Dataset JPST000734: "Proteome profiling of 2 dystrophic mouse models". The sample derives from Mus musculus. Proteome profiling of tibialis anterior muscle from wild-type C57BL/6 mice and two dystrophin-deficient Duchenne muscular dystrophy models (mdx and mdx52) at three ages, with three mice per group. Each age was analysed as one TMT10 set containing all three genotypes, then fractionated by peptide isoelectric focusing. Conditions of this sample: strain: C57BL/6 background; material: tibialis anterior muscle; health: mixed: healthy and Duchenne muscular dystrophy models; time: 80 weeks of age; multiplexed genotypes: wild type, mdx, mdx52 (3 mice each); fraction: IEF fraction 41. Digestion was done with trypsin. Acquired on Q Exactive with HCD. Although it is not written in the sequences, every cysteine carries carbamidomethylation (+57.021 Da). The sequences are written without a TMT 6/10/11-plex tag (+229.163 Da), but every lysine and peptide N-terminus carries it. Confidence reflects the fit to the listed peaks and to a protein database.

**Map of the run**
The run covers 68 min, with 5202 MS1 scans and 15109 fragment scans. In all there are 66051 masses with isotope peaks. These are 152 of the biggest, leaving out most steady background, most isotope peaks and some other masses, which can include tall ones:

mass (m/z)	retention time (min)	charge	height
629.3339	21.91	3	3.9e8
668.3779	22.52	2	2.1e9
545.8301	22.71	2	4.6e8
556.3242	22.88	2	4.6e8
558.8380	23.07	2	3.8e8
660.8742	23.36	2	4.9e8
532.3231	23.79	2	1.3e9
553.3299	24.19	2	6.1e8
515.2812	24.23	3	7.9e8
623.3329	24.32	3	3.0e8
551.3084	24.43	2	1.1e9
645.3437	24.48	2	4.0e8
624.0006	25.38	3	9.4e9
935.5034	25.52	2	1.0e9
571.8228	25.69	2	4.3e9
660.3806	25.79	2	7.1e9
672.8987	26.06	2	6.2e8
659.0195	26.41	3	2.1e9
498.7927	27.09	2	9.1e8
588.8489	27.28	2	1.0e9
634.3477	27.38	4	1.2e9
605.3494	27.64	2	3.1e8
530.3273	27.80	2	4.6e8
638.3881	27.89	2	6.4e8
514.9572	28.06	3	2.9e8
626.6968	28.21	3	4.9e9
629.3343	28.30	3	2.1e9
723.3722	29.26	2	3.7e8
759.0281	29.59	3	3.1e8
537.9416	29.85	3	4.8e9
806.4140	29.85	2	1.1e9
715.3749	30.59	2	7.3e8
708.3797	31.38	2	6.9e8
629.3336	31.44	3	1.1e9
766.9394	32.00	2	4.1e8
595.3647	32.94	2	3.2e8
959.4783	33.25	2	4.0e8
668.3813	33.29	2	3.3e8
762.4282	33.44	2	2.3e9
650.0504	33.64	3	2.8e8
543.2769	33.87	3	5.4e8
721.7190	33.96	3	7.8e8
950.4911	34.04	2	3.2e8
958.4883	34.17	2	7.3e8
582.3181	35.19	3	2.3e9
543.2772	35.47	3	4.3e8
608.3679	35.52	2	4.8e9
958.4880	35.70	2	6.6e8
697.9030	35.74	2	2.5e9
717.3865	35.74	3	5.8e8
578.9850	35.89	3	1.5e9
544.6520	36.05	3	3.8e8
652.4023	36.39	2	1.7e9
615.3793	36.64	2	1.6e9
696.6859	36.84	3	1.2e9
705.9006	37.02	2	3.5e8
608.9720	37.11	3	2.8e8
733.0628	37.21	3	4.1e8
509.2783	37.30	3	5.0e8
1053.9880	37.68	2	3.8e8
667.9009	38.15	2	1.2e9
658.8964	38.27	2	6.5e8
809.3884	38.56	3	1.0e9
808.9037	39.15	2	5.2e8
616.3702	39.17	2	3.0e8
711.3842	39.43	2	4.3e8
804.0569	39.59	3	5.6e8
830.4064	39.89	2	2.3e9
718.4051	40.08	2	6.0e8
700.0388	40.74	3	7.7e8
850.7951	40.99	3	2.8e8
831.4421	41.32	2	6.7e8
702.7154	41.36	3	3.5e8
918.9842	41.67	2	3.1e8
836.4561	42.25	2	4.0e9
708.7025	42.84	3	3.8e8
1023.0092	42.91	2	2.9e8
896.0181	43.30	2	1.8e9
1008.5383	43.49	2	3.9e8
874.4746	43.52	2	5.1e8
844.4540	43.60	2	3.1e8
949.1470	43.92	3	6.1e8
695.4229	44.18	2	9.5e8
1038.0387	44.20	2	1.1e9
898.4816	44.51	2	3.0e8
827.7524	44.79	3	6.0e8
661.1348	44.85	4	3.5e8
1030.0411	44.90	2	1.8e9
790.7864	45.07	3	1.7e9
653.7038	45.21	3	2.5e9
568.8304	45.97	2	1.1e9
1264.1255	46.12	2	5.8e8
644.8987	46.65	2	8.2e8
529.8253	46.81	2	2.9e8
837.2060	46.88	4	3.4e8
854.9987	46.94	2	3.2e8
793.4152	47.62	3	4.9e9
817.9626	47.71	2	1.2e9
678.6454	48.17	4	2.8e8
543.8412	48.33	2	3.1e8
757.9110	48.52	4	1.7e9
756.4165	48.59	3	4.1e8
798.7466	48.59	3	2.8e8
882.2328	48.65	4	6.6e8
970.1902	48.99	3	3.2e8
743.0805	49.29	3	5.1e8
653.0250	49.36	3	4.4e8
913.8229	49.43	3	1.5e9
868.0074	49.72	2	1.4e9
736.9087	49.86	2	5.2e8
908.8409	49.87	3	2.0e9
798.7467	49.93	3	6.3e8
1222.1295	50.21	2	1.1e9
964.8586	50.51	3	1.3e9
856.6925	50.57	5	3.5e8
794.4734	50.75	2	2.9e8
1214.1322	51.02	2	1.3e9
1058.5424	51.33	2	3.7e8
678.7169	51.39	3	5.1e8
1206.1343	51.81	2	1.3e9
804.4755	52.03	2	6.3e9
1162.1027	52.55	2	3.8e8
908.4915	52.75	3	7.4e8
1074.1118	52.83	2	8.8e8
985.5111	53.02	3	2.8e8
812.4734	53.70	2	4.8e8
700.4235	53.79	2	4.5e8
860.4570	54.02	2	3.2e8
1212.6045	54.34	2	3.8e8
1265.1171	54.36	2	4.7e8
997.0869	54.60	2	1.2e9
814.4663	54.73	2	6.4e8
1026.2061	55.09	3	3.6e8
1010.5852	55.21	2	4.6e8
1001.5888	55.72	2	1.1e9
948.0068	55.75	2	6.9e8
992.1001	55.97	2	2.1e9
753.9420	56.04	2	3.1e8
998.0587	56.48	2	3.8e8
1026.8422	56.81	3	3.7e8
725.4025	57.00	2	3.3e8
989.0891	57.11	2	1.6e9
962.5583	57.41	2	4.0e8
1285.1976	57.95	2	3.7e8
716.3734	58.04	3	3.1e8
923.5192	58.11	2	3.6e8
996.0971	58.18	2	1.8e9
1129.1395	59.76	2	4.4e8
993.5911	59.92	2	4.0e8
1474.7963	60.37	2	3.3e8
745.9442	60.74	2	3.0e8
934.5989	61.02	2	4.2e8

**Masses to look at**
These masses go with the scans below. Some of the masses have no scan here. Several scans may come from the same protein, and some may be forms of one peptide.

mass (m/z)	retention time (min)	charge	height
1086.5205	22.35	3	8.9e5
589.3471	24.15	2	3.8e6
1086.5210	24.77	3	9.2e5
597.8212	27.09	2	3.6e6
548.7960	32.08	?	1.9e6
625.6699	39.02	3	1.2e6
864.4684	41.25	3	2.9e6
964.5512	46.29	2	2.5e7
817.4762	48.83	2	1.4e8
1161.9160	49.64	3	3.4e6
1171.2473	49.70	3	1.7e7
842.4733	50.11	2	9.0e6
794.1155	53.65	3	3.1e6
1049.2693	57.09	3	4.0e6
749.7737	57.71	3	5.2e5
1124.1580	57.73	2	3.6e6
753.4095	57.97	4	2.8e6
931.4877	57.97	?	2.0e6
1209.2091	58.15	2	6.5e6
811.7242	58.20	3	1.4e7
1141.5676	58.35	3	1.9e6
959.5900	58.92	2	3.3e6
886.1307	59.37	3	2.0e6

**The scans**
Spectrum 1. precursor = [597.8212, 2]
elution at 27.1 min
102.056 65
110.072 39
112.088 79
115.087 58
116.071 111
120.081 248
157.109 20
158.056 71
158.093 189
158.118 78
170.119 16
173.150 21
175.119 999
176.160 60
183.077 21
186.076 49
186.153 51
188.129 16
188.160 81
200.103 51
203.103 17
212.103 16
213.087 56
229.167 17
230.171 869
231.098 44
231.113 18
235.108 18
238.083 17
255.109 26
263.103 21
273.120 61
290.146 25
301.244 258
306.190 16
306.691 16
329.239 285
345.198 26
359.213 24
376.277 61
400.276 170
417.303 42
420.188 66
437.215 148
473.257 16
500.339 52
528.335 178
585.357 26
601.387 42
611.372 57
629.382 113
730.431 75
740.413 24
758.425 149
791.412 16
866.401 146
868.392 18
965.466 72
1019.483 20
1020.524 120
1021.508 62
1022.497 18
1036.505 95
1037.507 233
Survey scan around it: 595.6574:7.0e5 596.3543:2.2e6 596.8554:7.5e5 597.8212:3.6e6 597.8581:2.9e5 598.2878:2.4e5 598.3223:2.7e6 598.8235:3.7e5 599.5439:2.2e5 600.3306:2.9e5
Possible identities: {"VAQTEFDR": 0.99}
Source protein: Endophilin-B2 (Sh3glb2, Q8R3V5)
Assigned peaks:
175.119  y1
290.146  y2
437.215  y3
866.401  y7
329.239  b1
400.276  b2
528.335  b3
629.382  b4
758.425  b5
1020.524  b7
157.109  y1-H2O
158.093  y1-NH3
273.120  y2-NH3
420.188  y3-NH3
611.372  b4-H2O
740.413  b5-H2O
301.244  a1
500.339  a3
601.387  a4
730.431  a5
200.103  int(AQ)
203.103  int(TE-CO)
213.087  int(TE-H2O)
231.098  int(TE)
235.108  int(FD-CO)
263.103  int(FD)
102.056  immonium E
112.088  immonium R-NH3
120.081  immonium F
230.171  tag ion

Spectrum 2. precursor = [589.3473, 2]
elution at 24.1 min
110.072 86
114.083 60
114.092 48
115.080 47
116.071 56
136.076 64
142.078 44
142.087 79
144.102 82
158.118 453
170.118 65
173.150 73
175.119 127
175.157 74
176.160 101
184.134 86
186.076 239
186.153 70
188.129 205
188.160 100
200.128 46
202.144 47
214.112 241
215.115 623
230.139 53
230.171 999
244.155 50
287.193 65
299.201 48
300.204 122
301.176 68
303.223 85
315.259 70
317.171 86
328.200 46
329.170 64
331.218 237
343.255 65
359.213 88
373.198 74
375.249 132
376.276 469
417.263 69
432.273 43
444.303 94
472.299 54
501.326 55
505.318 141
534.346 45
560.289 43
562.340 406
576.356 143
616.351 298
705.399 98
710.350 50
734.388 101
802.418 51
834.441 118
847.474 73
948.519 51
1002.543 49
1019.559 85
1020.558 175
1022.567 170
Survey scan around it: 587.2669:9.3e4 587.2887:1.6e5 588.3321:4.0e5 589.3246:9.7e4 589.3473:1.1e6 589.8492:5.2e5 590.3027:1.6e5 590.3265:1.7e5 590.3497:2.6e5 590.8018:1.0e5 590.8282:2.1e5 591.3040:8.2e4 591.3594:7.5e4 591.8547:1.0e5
Possible identities: {"TLGDGEK": 0.99}
Source protein: Dystonin (Dst, Q91ZU6)
Assigned peaks:
376.276  y1
505.318  y2
562.340  y3
734.388  y5
847.474  y6
331.218  b1
444.303  b2
501.326  b3
616.351  b4
802.418  b6
303.223  a1
230.171  tag ion

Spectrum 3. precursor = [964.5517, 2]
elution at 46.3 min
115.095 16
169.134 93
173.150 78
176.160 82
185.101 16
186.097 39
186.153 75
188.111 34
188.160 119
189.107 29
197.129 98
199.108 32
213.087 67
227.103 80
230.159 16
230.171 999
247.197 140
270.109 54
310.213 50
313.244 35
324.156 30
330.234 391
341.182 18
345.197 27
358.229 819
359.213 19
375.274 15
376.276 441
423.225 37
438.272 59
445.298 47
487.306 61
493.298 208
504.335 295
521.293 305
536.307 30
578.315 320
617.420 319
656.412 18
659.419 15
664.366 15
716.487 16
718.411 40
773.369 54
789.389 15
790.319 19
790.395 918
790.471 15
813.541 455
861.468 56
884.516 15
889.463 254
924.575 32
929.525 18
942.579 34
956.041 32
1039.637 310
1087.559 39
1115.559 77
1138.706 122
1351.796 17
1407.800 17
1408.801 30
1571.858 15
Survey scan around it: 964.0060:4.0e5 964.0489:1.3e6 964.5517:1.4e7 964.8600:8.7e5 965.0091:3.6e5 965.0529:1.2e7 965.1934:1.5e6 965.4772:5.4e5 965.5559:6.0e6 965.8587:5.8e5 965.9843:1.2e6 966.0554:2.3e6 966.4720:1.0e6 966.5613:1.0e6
Possible identities: {"QYGPDVPEPVLQK": 0.99}
Source protein: von Willebrand factor A domain-containing protein 8 (Vwa8, Q8CC88)
Assigned peaks:
376.276  y1
504.335  y2
617.420  y3
716.487  y4
813.541  y5
942.579  y6
1039.637  y7
1138.706  y8
1407.800  y11
358.229  b1
521.293  b2
578.315  b3
790.395  b5
889.463  b6
1115.559  b8
487.306  y2-NH3
924.575  y6-H2O
773.369  b5-NH3
330.234  a1
493.298  a2
861.468  a6
1087.559  a8
956.041  precursor-NH3^2
169.134  int(VP-CO)
197.129  int(VP)
199.108  int(PE-CO)
213.087  int(PD)
227.103  int(PE)
270.109  int(GPD)
310.213  int(PVL)
324.156  int(PEP)
423.225  int(VPEP)
438.272  int(PVLQ)
536.307  int(PEPVL)
664.366  int(PEPVLQ)
230.171  tag ion

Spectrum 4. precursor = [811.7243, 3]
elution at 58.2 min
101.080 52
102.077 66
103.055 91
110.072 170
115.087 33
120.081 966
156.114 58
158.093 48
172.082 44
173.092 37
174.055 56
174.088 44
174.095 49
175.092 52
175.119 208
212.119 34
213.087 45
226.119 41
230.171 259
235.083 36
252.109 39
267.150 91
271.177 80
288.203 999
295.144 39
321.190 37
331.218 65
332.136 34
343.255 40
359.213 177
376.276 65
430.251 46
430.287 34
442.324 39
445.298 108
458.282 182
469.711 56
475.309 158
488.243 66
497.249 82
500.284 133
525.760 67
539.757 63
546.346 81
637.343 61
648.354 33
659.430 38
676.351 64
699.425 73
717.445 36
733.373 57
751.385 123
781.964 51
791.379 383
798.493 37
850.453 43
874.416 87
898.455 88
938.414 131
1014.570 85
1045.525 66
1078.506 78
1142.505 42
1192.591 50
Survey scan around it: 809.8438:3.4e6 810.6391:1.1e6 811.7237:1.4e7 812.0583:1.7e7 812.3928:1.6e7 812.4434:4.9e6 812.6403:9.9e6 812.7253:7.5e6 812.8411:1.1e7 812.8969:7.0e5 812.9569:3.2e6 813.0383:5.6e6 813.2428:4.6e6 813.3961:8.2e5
Possible identities: {"EVW[+31.9898]DM[+15.9949]FGVFFFNHPDLR": 0.90}
Source protein: NADH dehydrogenase [ubiquinone] iron-sulfur protein 3, mitochondrial (Ndufs3, Q9DCT2)
Assigned peaks:
175.119  y1
288.203  y2
500.284  y4
637.343  y5
751.385  y6
898.455  y7
1045.525  y8
1192.591  y9
359.213  b1
458.282  b2
676.351  b3
791.379  b4
938.414  b5
1142.505  b7
158.093  y1-NH3
271.177  y2-NH3
733.373  y6-H2O
874.416  b5-CH4SO
1078.506  b7-CH4SO
331.218  a1
430.287  a2
648.354  a3
213.087  int(PD)
252.109  int(NH)
267.150  int(FF-CO)
295.144  int(FF)
110.072  immonium H
120.081  immonium F
230.171  tag ion

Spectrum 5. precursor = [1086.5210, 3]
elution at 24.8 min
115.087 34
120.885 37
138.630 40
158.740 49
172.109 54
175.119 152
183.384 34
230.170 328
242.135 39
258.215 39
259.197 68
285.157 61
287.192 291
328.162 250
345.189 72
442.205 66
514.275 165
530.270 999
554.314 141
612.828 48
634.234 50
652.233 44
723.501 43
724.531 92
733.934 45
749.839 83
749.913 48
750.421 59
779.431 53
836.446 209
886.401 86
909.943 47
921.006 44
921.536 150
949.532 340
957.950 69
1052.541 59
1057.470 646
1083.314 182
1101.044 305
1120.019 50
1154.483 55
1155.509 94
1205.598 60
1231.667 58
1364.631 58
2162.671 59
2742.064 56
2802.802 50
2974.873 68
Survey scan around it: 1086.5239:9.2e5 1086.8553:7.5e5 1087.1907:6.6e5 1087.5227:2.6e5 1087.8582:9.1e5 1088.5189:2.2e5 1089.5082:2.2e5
Possible identities: {"GPP[+15.9949]GPQGLPGQP[+15.9949]GTAGEP[+15.9949]GRDGNPGSDGQP[+15.9949]GR": 0.35}
Source protein: Collagen alpha-1(III) chain (Col3a1, P08121), if the peptide is right
Assigned peaks:
175.119  y1
345.189  y3
530.270  y5
886.401  y9
1057.470  y11
749.839  y15^2
287.192  b1
554.314  b4
779.431  b6
836.446  b7
949.532  b8
1231.667  b11
1101.044  b21^2
1364.631  b27^2
328.162  y3-NH3
1154.483  y12-H2O
259.197  a1
921.536  a8
442.205  int(P[+15.9949]GRD)
230.170  tag ion

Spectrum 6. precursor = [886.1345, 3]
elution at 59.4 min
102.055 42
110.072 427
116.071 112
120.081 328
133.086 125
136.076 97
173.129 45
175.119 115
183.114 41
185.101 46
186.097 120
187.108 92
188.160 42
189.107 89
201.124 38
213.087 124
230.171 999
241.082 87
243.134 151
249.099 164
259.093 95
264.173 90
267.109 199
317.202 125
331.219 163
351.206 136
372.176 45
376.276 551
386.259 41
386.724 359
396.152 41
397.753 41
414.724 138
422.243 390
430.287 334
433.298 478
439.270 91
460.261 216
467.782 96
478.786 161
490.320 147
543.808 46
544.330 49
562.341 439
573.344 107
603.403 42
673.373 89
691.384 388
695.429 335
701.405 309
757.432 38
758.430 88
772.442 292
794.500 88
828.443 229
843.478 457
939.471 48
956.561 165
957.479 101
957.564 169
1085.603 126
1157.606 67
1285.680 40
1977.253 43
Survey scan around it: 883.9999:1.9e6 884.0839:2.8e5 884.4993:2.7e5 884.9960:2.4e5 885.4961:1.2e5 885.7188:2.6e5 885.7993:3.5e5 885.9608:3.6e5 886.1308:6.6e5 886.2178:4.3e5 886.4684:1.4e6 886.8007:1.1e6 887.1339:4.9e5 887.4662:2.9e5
Possible identities: {"SE[+14.0157]LQAALEEAE[+14.0157]ASLEHEEGK": 0.80, "SE[+14.0157]LQAALEE[+14.0157]AEASLEHEEGK": 0.10}
Source protein: Myosin-1 (Myh1, Q5SX40)
Assigned peaks for the leading candidate:
376.276  y1
433.298  y2
562.341  y3
691.384  y4
828.443  y5
414.724  y5^2
957.479  y6
1157.606  y8
317.202  b1
460.261  b2
573.344  b3
701.405  b4
772.442  b5
843.478  b6
956.561  b7
1085.603  b8
1285.680  b10
544.330  y3-H2O
673.373  y4-H2O
939.471  y6-H2O
173.129  int(SL-CO)
183.114  int(SL-H2O)
201.124  int(SL)
241.082  int(EE-H2O)
243.134  int(LE)
249.099  int(EH-H2O)
259.093  int(EE)
267.109  int(EH)
372.176  int(LEE)
396.152  int(EHE)
102.055  immonium E
110.072  immonium H
230.171  tag ion
957.564  b7 isotope

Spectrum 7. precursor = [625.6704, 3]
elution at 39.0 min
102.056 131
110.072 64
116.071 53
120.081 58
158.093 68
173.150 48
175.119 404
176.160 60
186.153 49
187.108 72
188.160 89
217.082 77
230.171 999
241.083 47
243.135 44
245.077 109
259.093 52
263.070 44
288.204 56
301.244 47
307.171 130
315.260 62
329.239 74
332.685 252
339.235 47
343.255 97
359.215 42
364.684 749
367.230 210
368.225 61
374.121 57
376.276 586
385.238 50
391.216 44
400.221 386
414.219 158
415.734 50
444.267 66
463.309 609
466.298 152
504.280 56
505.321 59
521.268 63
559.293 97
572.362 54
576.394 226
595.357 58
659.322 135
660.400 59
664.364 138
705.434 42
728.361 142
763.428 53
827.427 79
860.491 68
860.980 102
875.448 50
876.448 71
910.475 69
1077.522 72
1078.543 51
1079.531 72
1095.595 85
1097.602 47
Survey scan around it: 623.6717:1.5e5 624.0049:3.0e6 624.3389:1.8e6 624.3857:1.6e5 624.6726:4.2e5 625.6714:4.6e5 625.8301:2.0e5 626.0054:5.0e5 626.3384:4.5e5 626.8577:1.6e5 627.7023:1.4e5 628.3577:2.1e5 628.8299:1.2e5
Possible identities: {"HVM[+15.9949]DVVDEELSK": 0.99}
Source protein: Lon protease homolog, mitochondrial (Lonp1, Q8CGK3)
Assigned peaks:
376.276  y1
463.309  y2
576.394  y3
705.434  y4
367.230  b1
466.298  b2
307.171  b3^2
728.361  b4
364.684  b4^2
827.427  b5
414.219  b5^2
521.268  b7^2
664.364  b4-CH4SO
763.428  b5-CH4SO
339.235  a1
374.121  int(DEE)
102.056  immonium E
110.072  immonium H
230.171  tag ion

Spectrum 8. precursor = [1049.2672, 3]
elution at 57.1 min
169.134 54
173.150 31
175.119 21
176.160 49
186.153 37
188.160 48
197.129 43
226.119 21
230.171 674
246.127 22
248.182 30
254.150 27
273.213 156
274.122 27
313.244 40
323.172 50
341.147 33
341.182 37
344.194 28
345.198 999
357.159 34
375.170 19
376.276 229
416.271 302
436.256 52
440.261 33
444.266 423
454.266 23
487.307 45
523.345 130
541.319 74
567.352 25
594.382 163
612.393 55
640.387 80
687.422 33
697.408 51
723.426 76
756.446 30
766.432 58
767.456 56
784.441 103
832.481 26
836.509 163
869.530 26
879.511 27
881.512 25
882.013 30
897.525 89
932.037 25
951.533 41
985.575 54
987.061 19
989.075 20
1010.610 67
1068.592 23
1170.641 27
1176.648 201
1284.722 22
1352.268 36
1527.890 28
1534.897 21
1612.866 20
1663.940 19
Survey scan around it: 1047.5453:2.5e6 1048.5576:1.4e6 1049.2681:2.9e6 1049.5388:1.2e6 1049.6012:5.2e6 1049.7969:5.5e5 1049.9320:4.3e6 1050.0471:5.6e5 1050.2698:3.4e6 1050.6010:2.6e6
Possible identities: {"DVPVGSIICITVEKPQDIEAFK": 0.99}
Source protein: Dihydrolipoyllysine-residue acetyltransferase component of pyruvate dehydrogenase complex, mitochondrial (Dlat, Q8BMF4)
Assigned peaks:
376.276  y1
523.345  y2
594.382  y3
723.426  y4
836.509  y5
951.533  y6
1176.648  y8
767.456  y9^2
881.512  y11^2
932.037  y12^2
1068.592  y14^2
345.198  b1
444.266  b2
541.319  b3
640.387  b4
697.408  b5
784.441  b6
897.525  b7
1010.610  b8
1170.641  b9
985.575  b14^2
766.432  b6-H2O
879.511  b7-H2O
416.271  a2
612.393  a4
756.446  a6
869.530  a7
169.134  int(VP-CO)
197.129  int(VP)
226.119  int(PQ)
246.127  int(IC-CO)
254.150  int(PVG)
274.122  int(IC)
341.147  int(PQD)
341.182  int(PVGS)
357.159  int(CIT-H2O)
375.170  int(CIT)
454.266  int(PVGSI)
487.307  int(EK)
567.352  int(PVGSII)
687.422  int(TVEK)
230.171  tag ion
882.013  y11^2 isotope

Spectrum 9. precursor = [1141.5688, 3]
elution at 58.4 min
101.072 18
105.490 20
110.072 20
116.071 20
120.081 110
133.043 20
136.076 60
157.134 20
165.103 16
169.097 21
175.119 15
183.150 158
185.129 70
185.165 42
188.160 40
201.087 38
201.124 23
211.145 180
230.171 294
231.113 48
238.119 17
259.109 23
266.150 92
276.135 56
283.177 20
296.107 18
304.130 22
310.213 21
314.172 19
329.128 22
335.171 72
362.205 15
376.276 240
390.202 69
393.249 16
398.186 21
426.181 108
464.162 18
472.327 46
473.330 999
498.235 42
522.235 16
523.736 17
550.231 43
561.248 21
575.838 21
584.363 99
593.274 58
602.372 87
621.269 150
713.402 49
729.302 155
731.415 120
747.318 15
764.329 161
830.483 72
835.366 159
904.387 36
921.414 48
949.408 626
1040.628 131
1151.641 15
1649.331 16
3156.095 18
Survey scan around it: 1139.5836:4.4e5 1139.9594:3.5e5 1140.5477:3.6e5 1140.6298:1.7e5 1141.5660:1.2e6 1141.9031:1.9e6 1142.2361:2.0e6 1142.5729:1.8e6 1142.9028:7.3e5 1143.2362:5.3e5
Possible identities: {"CCAE[+14.0157]ANPPACYGTVLAEFQPLVEEPK": 0.40}
Source protein: Albumin (Alb, P07724), if the peptide is right
Assigned peaks:
376.276  y1
473.330  y2
602.372  y3
731.415  y4
830.483  y5
1040.628  y7
390.202  b1
550.231  b2
621.269  b3
764.329  b4
835.366  b5
949.408  b6
584.363  y3-H2O
713.402  y4-H2O
575.838  y8-H2O^2
362.205  a1
522.235  a2
593.274  a3
921.414  a6
157.134  int(LA-CO)
169.097  int(PA)
183.150  int(PL-CO)
185.129  int(LA)
201.087  int(AE)
201.124  int(TV)
211.145  int(PL)
266.150  int(PPA)
276.135  int(FQ)
310.213  int(PLV)
314.172  int(LAE)
329.128  int(PAC)
426.181  int(PPAC)
101.072  immonium Q
120.081  immonium F
133.043  immonium C(cam)
136.076  immonium Y
230.171  tag ion

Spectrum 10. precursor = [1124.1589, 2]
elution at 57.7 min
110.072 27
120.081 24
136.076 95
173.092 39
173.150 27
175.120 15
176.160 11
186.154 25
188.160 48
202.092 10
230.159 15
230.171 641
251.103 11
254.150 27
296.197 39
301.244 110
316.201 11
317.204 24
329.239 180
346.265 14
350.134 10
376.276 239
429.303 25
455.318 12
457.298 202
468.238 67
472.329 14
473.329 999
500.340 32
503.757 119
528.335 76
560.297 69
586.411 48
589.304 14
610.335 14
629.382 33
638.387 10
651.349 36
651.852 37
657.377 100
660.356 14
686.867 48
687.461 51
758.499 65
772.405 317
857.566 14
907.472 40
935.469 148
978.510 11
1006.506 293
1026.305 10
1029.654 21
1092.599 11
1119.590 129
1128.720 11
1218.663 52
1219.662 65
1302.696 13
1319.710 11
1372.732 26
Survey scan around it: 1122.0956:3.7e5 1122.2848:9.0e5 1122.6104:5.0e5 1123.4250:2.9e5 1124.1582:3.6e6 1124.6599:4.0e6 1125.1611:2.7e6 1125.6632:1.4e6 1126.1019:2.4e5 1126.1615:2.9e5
Possible identities: {"VQAEDYALVTAVATLPK": 0.99}
Source protein: Methionine--tRNA ligase, mitochondrial (Mars2, Q499X9)
Assigned peaks:
376.276  y1
473.329  y2
586.411  y3
687.461  y4
758.499  y5
857.566  y6
1029.654  y8
1128.720  y9
329.239  b1
457.298  b2
528.335  b3
657.377  b4
772.405  b5
935.469  b6
1006.506  b7
1119.590  b8
1218.663  b9
1319.710  b10
455.318  y2-H2O
1372.732  b11-H2O
301.244  a1
429.303  a2
500.340  a3
629.382  a4
907.472  a6
978.510  a7
173.092  int(TA)
350.134  int(DYA)
136.076  immonium Y
230.171  tag ion
1219.662  b9 isotope

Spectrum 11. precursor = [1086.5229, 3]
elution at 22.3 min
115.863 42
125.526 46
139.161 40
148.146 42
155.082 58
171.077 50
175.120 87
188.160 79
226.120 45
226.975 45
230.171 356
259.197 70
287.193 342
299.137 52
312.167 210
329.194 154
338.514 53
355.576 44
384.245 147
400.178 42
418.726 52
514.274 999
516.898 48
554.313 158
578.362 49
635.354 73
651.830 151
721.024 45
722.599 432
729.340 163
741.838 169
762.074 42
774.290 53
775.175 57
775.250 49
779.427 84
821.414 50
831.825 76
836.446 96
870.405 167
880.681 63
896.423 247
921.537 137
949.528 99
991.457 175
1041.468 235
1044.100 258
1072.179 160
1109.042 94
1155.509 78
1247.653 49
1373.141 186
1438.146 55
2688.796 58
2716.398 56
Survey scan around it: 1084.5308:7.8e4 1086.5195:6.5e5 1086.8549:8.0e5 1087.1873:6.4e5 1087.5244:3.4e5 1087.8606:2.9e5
Possible identities: {"GPP[+15.9949]GPQGLP[+15.9949]GQP[+15.9949]GTAGEP[+15.9949]GRDGNPGSDGQPGR": 0.40}
Source protein: Collagen alpha-1(III) chain (Col3a1, P08121), if the peptide is right
Assigned peaks:
175.120  y1
329.194  y3
514.274  y5
870.405  y9
1041.468  y11
741.838  y15^2
287.193  b1
384.245  b2
554.313  b4
779.427  b6
836.446  b7
949.528  b8
1247.653  b11
1109.042  b21^2
312.167  y3-NH3
259.197  a1
921.537  a8
155.082  int(GP)
171.077  int(P[+15.9949]G)
226.120  int(PQ)
299.137  int(P[+15.9949]GQ)
230.171  tag ion

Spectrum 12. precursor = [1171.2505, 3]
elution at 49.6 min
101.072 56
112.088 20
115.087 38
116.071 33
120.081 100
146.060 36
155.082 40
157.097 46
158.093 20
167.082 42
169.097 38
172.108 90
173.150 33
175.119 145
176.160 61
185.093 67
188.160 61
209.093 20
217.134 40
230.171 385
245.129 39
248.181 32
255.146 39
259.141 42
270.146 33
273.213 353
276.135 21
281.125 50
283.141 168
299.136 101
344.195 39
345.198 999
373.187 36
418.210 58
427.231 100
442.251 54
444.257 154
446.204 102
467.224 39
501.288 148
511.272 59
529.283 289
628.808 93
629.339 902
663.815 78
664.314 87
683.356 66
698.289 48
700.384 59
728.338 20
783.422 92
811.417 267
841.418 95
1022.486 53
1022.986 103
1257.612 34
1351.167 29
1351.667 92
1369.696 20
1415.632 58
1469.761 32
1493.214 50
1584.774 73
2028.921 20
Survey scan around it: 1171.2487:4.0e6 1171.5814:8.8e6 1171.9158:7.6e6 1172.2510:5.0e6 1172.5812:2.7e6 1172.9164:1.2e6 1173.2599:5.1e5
Possible identities: {"DPSPGQPSNFIVPFQEQAW[+31.9898]QRPDGQPATR": 0.35}
Source protein: Basement membrane-specific heparan sulfate proteoglycan core protein (Hspg2, Q05793), if the peptide is right
Assigned peaks:
175.119  y1
444.257  y4
629.339  y6
841.418  y8
1022.486  y17^2
1351.167  y23^2
345.198  b1
442.251  b2
529.283  b3
683.356  b5
811.417  b6
1369.696  b11
158.093  y1-NH3
259.141  y2-NH3
427.231  y4-NH3
663.815  y11-NH3^2
511.272  b3-H2O
501.288  a3
783.422  a6
155.082  int(PG)
157.097  int(PS-CO)
167.082  int(PS-H2O)
169.097  int(PA)
185.093  int(PS)
217.134  int(PF-CO)
245.129  int(PF)
270.146  int(PAT)
276.135  int(FQ)
281.125  int(PSN-H2O)
283.141  int(PGQ)
299.136  int(PSN)
344.195  int(VPF)
373.187  int(PFQ)
446.204  int(PSNF)
467.224  int(PSPGQ)
101.072  immonium Q
112.088  immonium R-NH3
120.081  immonium F
230.171  tag ion
664.314  y11-NH3^2 isotope
1022.986  y17^2 isotope

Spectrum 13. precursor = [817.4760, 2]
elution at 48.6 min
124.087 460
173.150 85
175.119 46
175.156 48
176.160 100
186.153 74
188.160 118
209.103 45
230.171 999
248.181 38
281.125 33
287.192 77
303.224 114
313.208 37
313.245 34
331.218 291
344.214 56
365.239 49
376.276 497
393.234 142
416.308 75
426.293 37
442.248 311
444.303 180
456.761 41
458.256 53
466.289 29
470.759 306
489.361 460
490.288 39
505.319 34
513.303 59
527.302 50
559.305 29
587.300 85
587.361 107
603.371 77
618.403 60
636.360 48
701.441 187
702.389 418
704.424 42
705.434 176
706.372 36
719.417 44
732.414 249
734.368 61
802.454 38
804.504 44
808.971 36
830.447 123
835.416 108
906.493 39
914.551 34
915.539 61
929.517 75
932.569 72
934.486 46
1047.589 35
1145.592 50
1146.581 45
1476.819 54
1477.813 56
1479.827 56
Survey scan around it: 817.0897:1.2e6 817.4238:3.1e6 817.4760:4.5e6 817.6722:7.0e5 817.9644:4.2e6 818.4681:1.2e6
Possible identities: {"TLE[+14.0157]DQVSELK": 0.90}
Source protein: Myosin-1 (Myh1, Q5SX40) (or a close relative)
Assigned peaks:
376.276  y1
489.361  y2
618.403  y3
705.434  y4
804.504  y5
932.569  y6
1047.589  y7
331.218  b1
444.303  b2
587.361  b3
702.389  b4
830.447  b5
929.517  b6
1145.592  b8
914.551  y6-H2O
915.539  y6-NH3
426.293  b2-H2O
303.224  a1
416.308  a2
802.454  a5
230.171  tag ion

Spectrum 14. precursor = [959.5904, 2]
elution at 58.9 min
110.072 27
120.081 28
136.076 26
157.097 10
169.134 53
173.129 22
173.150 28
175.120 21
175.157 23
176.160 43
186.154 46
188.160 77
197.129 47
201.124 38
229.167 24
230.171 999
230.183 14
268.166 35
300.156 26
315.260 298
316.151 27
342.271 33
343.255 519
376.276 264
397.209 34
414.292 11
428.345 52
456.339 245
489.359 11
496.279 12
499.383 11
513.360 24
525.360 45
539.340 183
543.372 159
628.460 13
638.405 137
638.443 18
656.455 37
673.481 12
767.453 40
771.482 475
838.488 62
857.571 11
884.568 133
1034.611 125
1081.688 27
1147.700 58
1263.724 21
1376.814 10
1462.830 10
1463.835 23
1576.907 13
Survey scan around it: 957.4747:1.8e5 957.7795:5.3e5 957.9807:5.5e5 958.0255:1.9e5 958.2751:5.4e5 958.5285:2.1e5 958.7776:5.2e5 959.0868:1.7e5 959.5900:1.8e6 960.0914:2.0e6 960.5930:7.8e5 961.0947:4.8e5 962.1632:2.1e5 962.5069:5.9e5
Possible identities: {"IISLDLPVAEVYK": 0.99}
Source protein: E3 ubiquitin-protein ligase UBR4 (Ubr4, A2AN08)
Assigned peaks:
376.276  y1
539.340  y2
638.405  y3
767.453  y4
838.488  y5
1034.611  y7
1147.700  y8
1462.830  y11
343.255  b1
456.339  b2
543.372  b3
656.455  b4
771.482  b5
884.568  b6
525.360  b3-H2O
638.443  b4-H2O
315.260  a1
428.345  a2
628.460  a4
169.134  int(PV-CO)
173.129  int(IS-CO)
197.129  int(PV)
201.124  int(IS)
268.166  int(PVA)
300.156  int(VAE)
316.151  int(SLD)
397.209  int(PVAE)
496.279  int(PVAEV)
136.076  immonium Y
230.171  tag ion

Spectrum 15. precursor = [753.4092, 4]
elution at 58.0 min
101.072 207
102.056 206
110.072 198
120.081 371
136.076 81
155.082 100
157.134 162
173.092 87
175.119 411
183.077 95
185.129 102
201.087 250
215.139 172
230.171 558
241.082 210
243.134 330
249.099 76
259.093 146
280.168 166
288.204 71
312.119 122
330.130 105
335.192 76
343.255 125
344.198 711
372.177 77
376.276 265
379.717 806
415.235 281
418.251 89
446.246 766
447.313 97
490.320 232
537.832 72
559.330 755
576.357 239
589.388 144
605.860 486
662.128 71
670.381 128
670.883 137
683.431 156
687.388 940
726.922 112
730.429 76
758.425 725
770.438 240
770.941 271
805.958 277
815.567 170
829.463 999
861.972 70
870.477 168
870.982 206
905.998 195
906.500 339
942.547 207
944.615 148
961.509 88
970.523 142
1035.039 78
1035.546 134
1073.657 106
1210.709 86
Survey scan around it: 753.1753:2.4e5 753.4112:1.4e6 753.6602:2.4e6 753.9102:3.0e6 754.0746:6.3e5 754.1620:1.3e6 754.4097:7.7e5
Possible identities: {"SELQAALEEAEASLEHEEGKILR": 0.99}
Source protein: Myosin-1 (Myh1, Q5SX40)
Assigned peaks:
175.119  y1
288.204  y2
815.567  y5
944.615  y6
1073.657  y7
1210.709  y8
605.860  y8^2
670.381  y9^2
726.922  y10^2
770.438  y11^2
805.958  y12^2
870.477  y13^2
905.998  y14^2
970.523  y15^2
1035.039  y16^2
446.246  b2
559.330  b3
687.388  b4
758.425  b5
829.463  b6
942.547  b7
861.972  y13-NH3^2
961.509  y15-H2O^2
418.251  a2
730.429  a5
157.134  int(AL-CO)
173.092  int(EA-CO)
183.077  int(EA-H2O)
185.129  int(AL)
201.087  int(EA)
215.139  int(EL-CO)
241.082  int(EE-H2O)
243.134  int(EL)
259.093  int(EE)
312.119  int(EEA-H2O)
330.130  int(EEA)
372.177  int(LEE)
101.072  immonium Q
102.056  immonium E
110.072  immonium H
230.171  tag ion
670.883  y9^2 isotope
770.941  y11^2 isotope
870.982  y13^2 isotope
906.500  y14^2 isotope
1035.546  y16^2 isotope

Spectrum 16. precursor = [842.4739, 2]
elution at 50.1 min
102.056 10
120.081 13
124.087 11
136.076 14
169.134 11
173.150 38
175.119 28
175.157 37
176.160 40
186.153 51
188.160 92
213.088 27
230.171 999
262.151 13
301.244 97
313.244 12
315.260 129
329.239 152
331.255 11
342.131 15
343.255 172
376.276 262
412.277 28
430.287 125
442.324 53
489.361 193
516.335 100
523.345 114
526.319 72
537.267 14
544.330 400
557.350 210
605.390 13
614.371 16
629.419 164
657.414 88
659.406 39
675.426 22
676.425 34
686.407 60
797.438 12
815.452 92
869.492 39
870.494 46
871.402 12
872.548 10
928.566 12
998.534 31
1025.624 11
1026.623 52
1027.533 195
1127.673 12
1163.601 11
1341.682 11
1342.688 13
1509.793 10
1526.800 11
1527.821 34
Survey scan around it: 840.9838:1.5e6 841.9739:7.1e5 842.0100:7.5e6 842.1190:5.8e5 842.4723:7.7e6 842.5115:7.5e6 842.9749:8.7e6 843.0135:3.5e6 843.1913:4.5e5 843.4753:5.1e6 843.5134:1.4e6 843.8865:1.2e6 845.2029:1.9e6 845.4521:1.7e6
Possible identities: {"ISNIPDEYFK": 0.99}
Source protein: Lumican (Lum, P51885)
Assigned peaks:
376.276  y1
523.345  y2
686.407  y3
815.452  y4
1027.533  y6
1341.682  y9
343.255  b1
430.287  b2
544.330  b3
657.414  b4
869.492  b6
998.534  b7
797.438  y4-H2O
412.277  b2-H2O
526.319  b3-H2O
315.260  a1
516.335  a3
629.419  a4
213.088  int(PD)
342.131  int(PDE)
102.056  immonium E
120.081  immonium F
136.076  immonium Y
230.171  tag ion
1342.688  y9 isotope
Probably co-isolated: VLDTPGPVADLK/2 at m/z 842.01, with b2 442.324, y2 489.361, b3 557.350, y4 675.426, y7 928.566, y8 1025.624

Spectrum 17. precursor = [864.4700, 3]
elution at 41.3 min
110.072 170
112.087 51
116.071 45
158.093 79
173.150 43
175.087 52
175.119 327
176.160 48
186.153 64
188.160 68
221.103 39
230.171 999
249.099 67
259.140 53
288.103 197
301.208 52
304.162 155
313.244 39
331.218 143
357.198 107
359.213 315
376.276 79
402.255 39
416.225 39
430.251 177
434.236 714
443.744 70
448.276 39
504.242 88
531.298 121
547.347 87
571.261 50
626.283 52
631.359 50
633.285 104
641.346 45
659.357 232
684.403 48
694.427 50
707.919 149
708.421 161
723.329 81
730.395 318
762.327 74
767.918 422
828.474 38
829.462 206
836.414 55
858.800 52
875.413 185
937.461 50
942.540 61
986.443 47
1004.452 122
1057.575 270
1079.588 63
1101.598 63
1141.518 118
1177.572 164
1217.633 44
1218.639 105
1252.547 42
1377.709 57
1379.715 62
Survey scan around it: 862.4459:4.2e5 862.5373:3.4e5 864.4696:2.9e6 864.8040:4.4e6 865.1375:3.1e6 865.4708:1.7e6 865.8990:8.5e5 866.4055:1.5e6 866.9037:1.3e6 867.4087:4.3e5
Possible identities: {"EATQAVLDKPE[+14.0157]TLSSDASTR": 0.90}
Source protein: Very long-chain specific acyl-CoA dehydrogenase, mitochondrial (Acadvl, P50544)
Assigned peaks:
175.119  y1
434.236  y4
723.329  y7
836.414  y8
937.461  y9
1177.572  y11
767.918  y12^2
359.213  b1
430.251  b2
531.298  b3
659.357  b4
730.395  b5
829.462  b6
942.540  b7
1057.575  b8
707.919  b9^2
1079.588  b16^2
158.093  y1-NH3
259.140  y2-NH3
416.225  y4-H2O
641.346  b4-H2O
331.218  a1
402.255  a2
631.359  a4
858.800  precursor-NH3^3
112.087  immonium R-NH3
230.171  tag ion
708.421  b9^2 isotope

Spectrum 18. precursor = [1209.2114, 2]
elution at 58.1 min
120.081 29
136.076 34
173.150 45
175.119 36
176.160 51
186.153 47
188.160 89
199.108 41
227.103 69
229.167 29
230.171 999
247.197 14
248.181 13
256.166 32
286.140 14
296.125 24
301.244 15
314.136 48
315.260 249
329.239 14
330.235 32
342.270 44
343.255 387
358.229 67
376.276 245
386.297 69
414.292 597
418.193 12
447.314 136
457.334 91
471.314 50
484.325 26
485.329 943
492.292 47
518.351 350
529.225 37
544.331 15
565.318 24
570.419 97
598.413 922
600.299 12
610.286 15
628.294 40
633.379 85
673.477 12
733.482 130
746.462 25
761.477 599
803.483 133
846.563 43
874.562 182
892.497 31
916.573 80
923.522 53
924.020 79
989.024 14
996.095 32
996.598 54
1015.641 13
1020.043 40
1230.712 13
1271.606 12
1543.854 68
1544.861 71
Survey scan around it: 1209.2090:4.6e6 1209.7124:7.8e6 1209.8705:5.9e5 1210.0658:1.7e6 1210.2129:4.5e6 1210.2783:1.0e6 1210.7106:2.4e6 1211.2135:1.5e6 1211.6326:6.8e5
Possible identities: {"IAALYIPESSQVIGLDAAK": 0.99}
Source protein: Dystonin (Dst, Q91ZU6)
Assigned peaks:
376.276  y1
447.314  y2
518.351  y3
633.379  y4
746.462  y5
803.483  y6
916.573  y7
1015.641  y8
1543.854  y13
343.255  b1
414.292  b2
485.329  b3
598.413  b4
761.477  b5
874.562  b6
315.260  a1
386.297  a2
457.334  a3
570.419  a4
733.482  a5
846.563  a6
199.108  int(PE-CO)
227.103  int(PE)
256.166  int(AAL)
286.140  int(GLD)
296.125  int(PES-H2O)
314.136  int(PES)
529.225  int(PESSQ)
628.294  int(PESSQV)
136.076  immonium Y
230.171  tag ion
1544.861  y13 isotope

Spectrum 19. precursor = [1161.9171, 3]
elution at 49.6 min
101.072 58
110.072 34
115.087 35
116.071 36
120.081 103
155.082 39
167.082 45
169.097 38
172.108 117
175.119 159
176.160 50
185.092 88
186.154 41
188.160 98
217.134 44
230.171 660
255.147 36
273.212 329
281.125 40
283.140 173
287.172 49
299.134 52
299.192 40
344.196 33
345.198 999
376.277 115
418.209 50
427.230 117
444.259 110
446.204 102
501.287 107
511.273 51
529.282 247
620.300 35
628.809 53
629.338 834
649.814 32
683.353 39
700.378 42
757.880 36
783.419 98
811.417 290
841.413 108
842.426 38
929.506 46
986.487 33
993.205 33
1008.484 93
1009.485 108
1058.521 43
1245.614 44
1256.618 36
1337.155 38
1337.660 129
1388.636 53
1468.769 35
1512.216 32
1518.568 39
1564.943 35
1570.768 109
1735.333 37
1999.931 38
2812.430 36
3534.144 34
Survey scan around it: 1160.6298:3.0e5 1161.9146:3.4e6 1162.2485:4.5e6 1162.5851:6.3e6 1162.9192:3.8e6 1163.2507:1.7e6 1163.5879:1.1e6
Possible identities: {"DPSPGQPSNFIVPFQEQAW[+3.9949]QRPDGQPATR": 0.35}
Source protein: Basement membrane-specific heparan sulfate proteoglycan core protein (Hspg2, Q05793), if the peptide is right
Assigned peaks:
175.119  y1
444.259  y4
629.338  y6
841.413  y8
757.880  y13^2
1008.484  y17^2
1337.155  y23^2
345.198  b1
529.282  b3
683.353  b5
811.417  b6
1256.618  b10
1468.769  b12
427.230  y4-NH3
649.814  y11-NH3^2
511.273  b3-H2O
1512.216  b25-NH3^2
501.287  a3
783.419  a6
155.082  int(PG)
167.082  int(PS-H2O)
169.097  int(PA)
185.092  int(PS)
281.125  int(PSN-H2O)
283.140  int(PGQ)
299.134  int(PSN)
344.196  int(VPF)
446.204  int(PSNF)
101.072  immonium Q
120.081  immonium F
230.171  tag ion

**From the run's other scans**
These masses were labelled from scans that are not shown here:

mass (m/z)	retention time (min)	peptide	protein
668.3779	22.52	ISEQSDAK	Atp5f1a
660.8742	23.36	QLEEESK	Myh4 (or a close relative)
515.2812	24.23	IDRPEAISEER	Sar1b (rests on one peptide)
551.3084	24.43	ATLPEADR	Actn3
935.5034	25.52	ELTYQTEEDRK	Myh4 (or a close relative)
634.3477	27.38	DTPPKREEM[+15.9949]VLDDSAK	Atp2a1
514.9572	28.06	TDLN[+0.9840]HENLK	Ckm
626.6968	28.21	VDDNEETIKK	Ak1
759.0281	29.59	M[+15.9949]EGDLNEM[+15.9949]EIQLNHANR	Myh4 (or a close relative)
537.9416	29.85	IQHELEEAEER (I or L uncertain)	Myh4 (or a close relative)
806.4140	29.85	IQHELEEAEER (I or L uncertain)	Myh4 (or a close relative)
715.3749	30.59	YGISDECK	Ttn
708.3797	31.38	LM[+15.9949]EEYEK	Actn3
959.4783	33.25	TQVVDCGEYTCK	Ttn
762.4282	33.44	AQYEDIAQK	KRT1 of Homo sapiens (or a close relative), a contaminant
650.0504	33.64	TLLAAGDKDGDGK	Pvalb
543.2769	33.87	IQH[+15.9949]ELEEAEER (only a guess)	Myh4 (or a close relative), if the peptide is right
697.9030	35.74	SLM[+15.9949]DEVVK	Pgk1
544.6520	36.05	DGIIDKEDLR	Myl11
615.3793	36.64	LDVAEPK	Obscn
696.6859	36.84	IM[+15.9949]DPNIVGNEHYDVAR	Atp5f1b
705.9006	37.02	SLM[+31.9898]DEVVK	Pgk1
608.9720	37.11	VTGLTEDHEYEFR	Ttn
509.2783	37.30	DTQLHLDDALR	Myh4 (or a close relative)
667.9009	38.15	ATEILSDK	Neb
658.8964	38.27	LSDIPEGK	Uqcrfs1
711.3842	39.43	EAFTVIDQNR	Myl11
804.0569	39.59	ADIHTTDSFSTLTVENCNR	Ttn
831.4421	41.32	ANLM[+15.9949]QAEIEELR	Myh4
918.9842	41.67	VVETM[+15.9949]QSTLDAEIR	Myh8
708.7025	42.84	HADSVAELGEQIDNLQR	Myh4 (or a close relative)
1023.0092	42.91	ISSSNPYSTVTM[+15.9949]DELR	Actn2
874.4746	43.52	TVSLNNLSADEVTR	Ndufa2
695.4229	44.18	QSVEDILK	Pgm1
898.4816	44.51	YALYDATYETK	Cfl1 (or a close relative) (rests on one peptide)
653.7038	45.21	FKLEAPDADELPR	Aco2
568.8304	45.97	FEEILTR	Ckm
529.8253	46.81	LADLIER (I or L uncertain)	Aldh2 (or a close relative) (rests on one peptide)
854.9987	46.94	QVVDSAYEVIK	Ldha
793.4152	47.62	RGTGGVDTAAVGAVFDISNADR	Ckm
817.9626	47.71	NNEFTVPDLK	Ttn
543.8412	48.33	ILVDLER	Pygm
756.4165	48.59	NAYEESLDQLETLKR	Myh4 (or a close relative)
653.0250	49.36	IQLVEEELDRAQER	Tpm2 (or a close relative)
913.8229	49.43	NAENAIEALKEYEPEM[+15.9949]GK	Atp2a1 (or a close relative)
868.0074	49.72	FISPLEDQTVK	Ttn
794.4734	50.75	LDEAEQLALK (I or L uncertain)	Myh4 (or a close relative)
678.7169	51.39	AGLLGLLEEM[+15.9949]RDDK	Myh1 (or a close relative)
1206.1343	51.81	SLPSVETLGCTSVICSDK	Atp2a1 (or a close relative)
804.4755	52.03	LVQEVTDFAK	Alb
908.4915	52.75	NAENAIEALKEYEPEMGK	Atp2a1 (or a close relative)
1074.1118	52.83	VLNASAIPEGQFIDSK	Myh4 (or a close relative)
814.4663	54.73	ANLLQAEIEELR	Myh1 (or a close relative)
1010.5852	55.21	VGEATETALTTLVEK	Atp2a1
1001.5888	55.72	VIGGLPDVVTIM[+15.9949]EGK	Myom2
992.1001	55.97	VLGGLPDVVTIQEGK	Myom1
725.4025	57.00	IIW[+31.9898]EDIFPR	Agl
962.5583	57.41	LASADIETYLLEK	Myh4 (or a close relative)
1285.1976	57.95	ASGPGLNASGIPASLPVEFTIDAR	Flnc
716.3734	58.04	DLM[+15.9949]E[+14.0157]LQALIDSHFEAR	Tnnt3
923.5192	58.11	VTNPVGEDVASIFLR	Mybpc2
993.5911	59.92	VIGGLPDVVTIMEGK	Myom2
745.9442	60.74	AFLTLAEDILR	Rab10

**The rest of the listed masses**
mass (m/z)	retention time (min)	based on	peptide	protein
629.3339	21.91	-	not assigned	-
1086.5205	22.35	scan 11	GPP[+15.9949]GPQGLP[+15.9949]GQP[+15.9949]GTAGEP[+15.9949]GRDGNPGSDGQPGR (only a guess)	Col3a1, if the peptide is right
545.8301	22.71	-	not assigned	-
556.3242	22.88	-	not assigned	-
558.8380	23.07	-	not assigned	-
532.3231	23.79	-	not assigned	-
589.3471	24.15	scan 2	TLGDGEK	Dst
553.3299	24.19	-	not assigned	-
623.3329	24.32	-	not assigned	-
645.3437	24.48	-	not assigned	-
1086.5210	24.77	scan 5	GPP[+15.9949]GPQGLPGQP[+15.9949]GTAGEP[+15.9949]GRDGNPGSDGQP[+15.9949]GR (only a guess)	Col3a1, if the peptide is right
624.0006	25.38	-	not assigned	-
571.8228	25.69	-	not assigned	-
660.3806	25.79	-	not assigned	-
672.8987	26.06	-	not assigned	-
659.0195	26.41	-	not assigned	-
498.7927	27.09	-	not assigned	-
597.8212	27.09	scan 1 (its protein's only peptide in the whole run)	VAQTEFDR	Sh3glb2 (rests on one peptide)
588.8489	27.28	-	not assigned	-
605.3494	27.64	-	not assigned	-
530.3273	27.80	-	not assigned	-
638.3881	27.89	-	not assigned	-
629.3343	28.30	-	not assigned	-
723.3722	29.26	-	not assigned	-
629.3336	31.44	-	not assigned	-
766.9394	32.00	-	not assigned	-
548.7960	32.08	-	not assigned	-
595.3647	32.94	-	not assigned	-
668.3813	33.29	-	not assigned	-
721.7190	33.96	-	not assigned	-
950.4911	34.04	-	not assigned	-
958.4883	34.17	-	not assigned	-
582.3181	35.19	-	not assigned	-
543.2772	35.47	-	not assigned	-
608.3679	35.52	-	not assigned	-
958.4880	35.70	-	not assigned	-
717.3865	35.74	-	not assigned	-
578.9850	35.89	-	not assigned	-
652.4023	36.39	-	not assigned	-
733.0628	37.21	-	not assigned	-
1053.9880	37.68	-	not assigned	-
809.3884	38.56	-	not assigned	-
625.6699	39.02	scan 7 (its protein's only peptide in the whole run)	HVM[+15.9949]DVVDEELSK	Lonp1 (rests on one peptide)
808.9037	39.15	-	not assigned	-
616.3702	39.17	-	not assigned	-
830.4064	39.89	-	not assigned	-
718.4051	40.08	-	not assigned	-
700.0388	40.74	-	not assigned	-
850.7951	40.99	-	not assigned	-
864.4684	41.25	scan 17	EATQAVLDKPE[+14.0157]TLSSDASTR	Acadvl
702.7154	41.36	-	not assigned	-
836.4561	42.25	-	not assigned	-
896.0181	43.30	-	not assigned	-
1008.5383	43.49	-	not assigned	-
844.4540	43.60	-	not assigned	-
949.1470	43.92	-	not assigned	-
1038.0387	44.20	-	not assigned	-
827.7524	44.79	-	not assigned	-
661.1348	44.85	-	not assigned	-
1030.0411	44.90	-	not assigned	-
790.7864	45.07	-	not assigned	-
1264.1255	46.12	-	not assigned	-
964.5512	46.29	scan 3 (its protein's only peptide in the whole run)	QYGPDVPEPVLQK	Vwa8 (rests on one peptide)
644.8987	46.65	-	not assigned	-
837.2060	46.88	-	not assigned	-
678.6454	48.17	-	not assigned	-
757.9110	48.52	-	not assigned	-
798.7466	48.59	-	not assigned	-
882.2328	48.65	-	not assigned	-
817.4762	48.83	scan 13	TLE[+14.0157]DQVSELK	Myh1 (or a close relative)
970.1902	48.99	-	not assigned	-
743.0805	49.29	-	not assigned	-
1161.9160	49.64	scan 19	DPSPGQPSNFIVPFQEQAW[+3.9949]QRPDGQPATR (only a guess)	Hspg2, if the peptide is right
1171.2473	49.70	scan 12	DPSPGQPSNFIVPFQEQAW[+31.9898]QRPDGQPATR (only a guess)	Hspg2, if the peptide is right
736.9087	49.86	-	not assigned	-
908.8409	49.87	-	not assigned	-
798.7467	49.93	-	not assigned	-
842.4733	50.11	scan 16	ISNIPDEYFK	Lum
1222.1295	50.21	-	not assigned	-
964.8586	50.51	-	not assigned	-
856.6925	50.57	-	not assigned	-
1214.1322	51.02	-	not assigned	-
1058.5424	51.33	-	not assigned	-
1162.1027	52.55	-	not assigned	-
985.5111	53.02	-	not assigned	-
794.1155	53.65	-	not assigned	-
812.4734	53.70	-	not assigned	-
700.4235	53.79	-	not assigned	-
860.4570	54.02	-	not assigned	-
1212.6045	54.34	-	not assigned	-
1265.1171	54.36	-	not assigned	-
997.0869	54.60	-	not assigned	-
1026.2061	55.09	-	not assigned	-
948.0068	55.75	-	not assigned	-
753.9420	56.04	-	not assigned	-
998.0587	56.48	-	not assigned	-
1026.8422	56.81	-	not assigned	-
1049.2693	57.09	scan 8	DVPVGSIICITVEKPQDIEAFK	Dlat
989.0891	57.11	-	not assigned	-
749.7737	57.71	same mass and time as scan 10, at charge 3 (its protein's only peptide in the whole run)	VQAEDYALVTAVATLPK	Mars2 (rests on one peptide)
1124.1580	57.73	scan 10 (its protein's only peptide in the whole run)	VQAEDYALVTAVATLPK	Mars2 (rests on one peptide)
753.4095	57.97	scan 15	SELQAALEEAEASLEHEEGKILR	Myh1
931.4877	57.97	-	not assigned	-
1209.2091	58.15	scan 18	IAALYIPESSQVIGLDAAK	Dst
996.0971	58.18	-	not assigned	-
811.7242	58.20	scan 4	EVW[+31.9898]DM[+15.9949]FGVFFFNHPDLR	Ndufs3
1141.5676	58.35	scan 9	CCAE[+14.0157]ANPPACYGTVLAEFQPLVEEPK (only a guess)	Alb, if the peptide is right
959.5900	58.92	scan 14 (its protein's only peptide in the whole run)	IISLDLPVAEVYK	Ubr4 (rests on one peptide)
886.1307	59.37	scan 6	SE[+14.0157]LQAALEEAE[+14.0157]ASLEHEEGK (site uncertain)	Myh1
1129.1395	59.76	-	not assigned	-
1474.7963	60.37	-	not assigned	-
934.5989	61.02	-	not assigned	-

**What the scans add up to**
- Scans 2 and 18: 2 peptides of Dystonin (Dst, Q91ZU6). These scans cover residues 1458-1464 and 1894-1912 of its 7393 residues.
- Scans 6, 13 and 15: 3 peptides of Myosin-1 (Myh1, Q5SX40). These scans cover residues 1258-1267 and 1545-1567 of its 1942 residues. 1 of the peptides could also come from a close relative.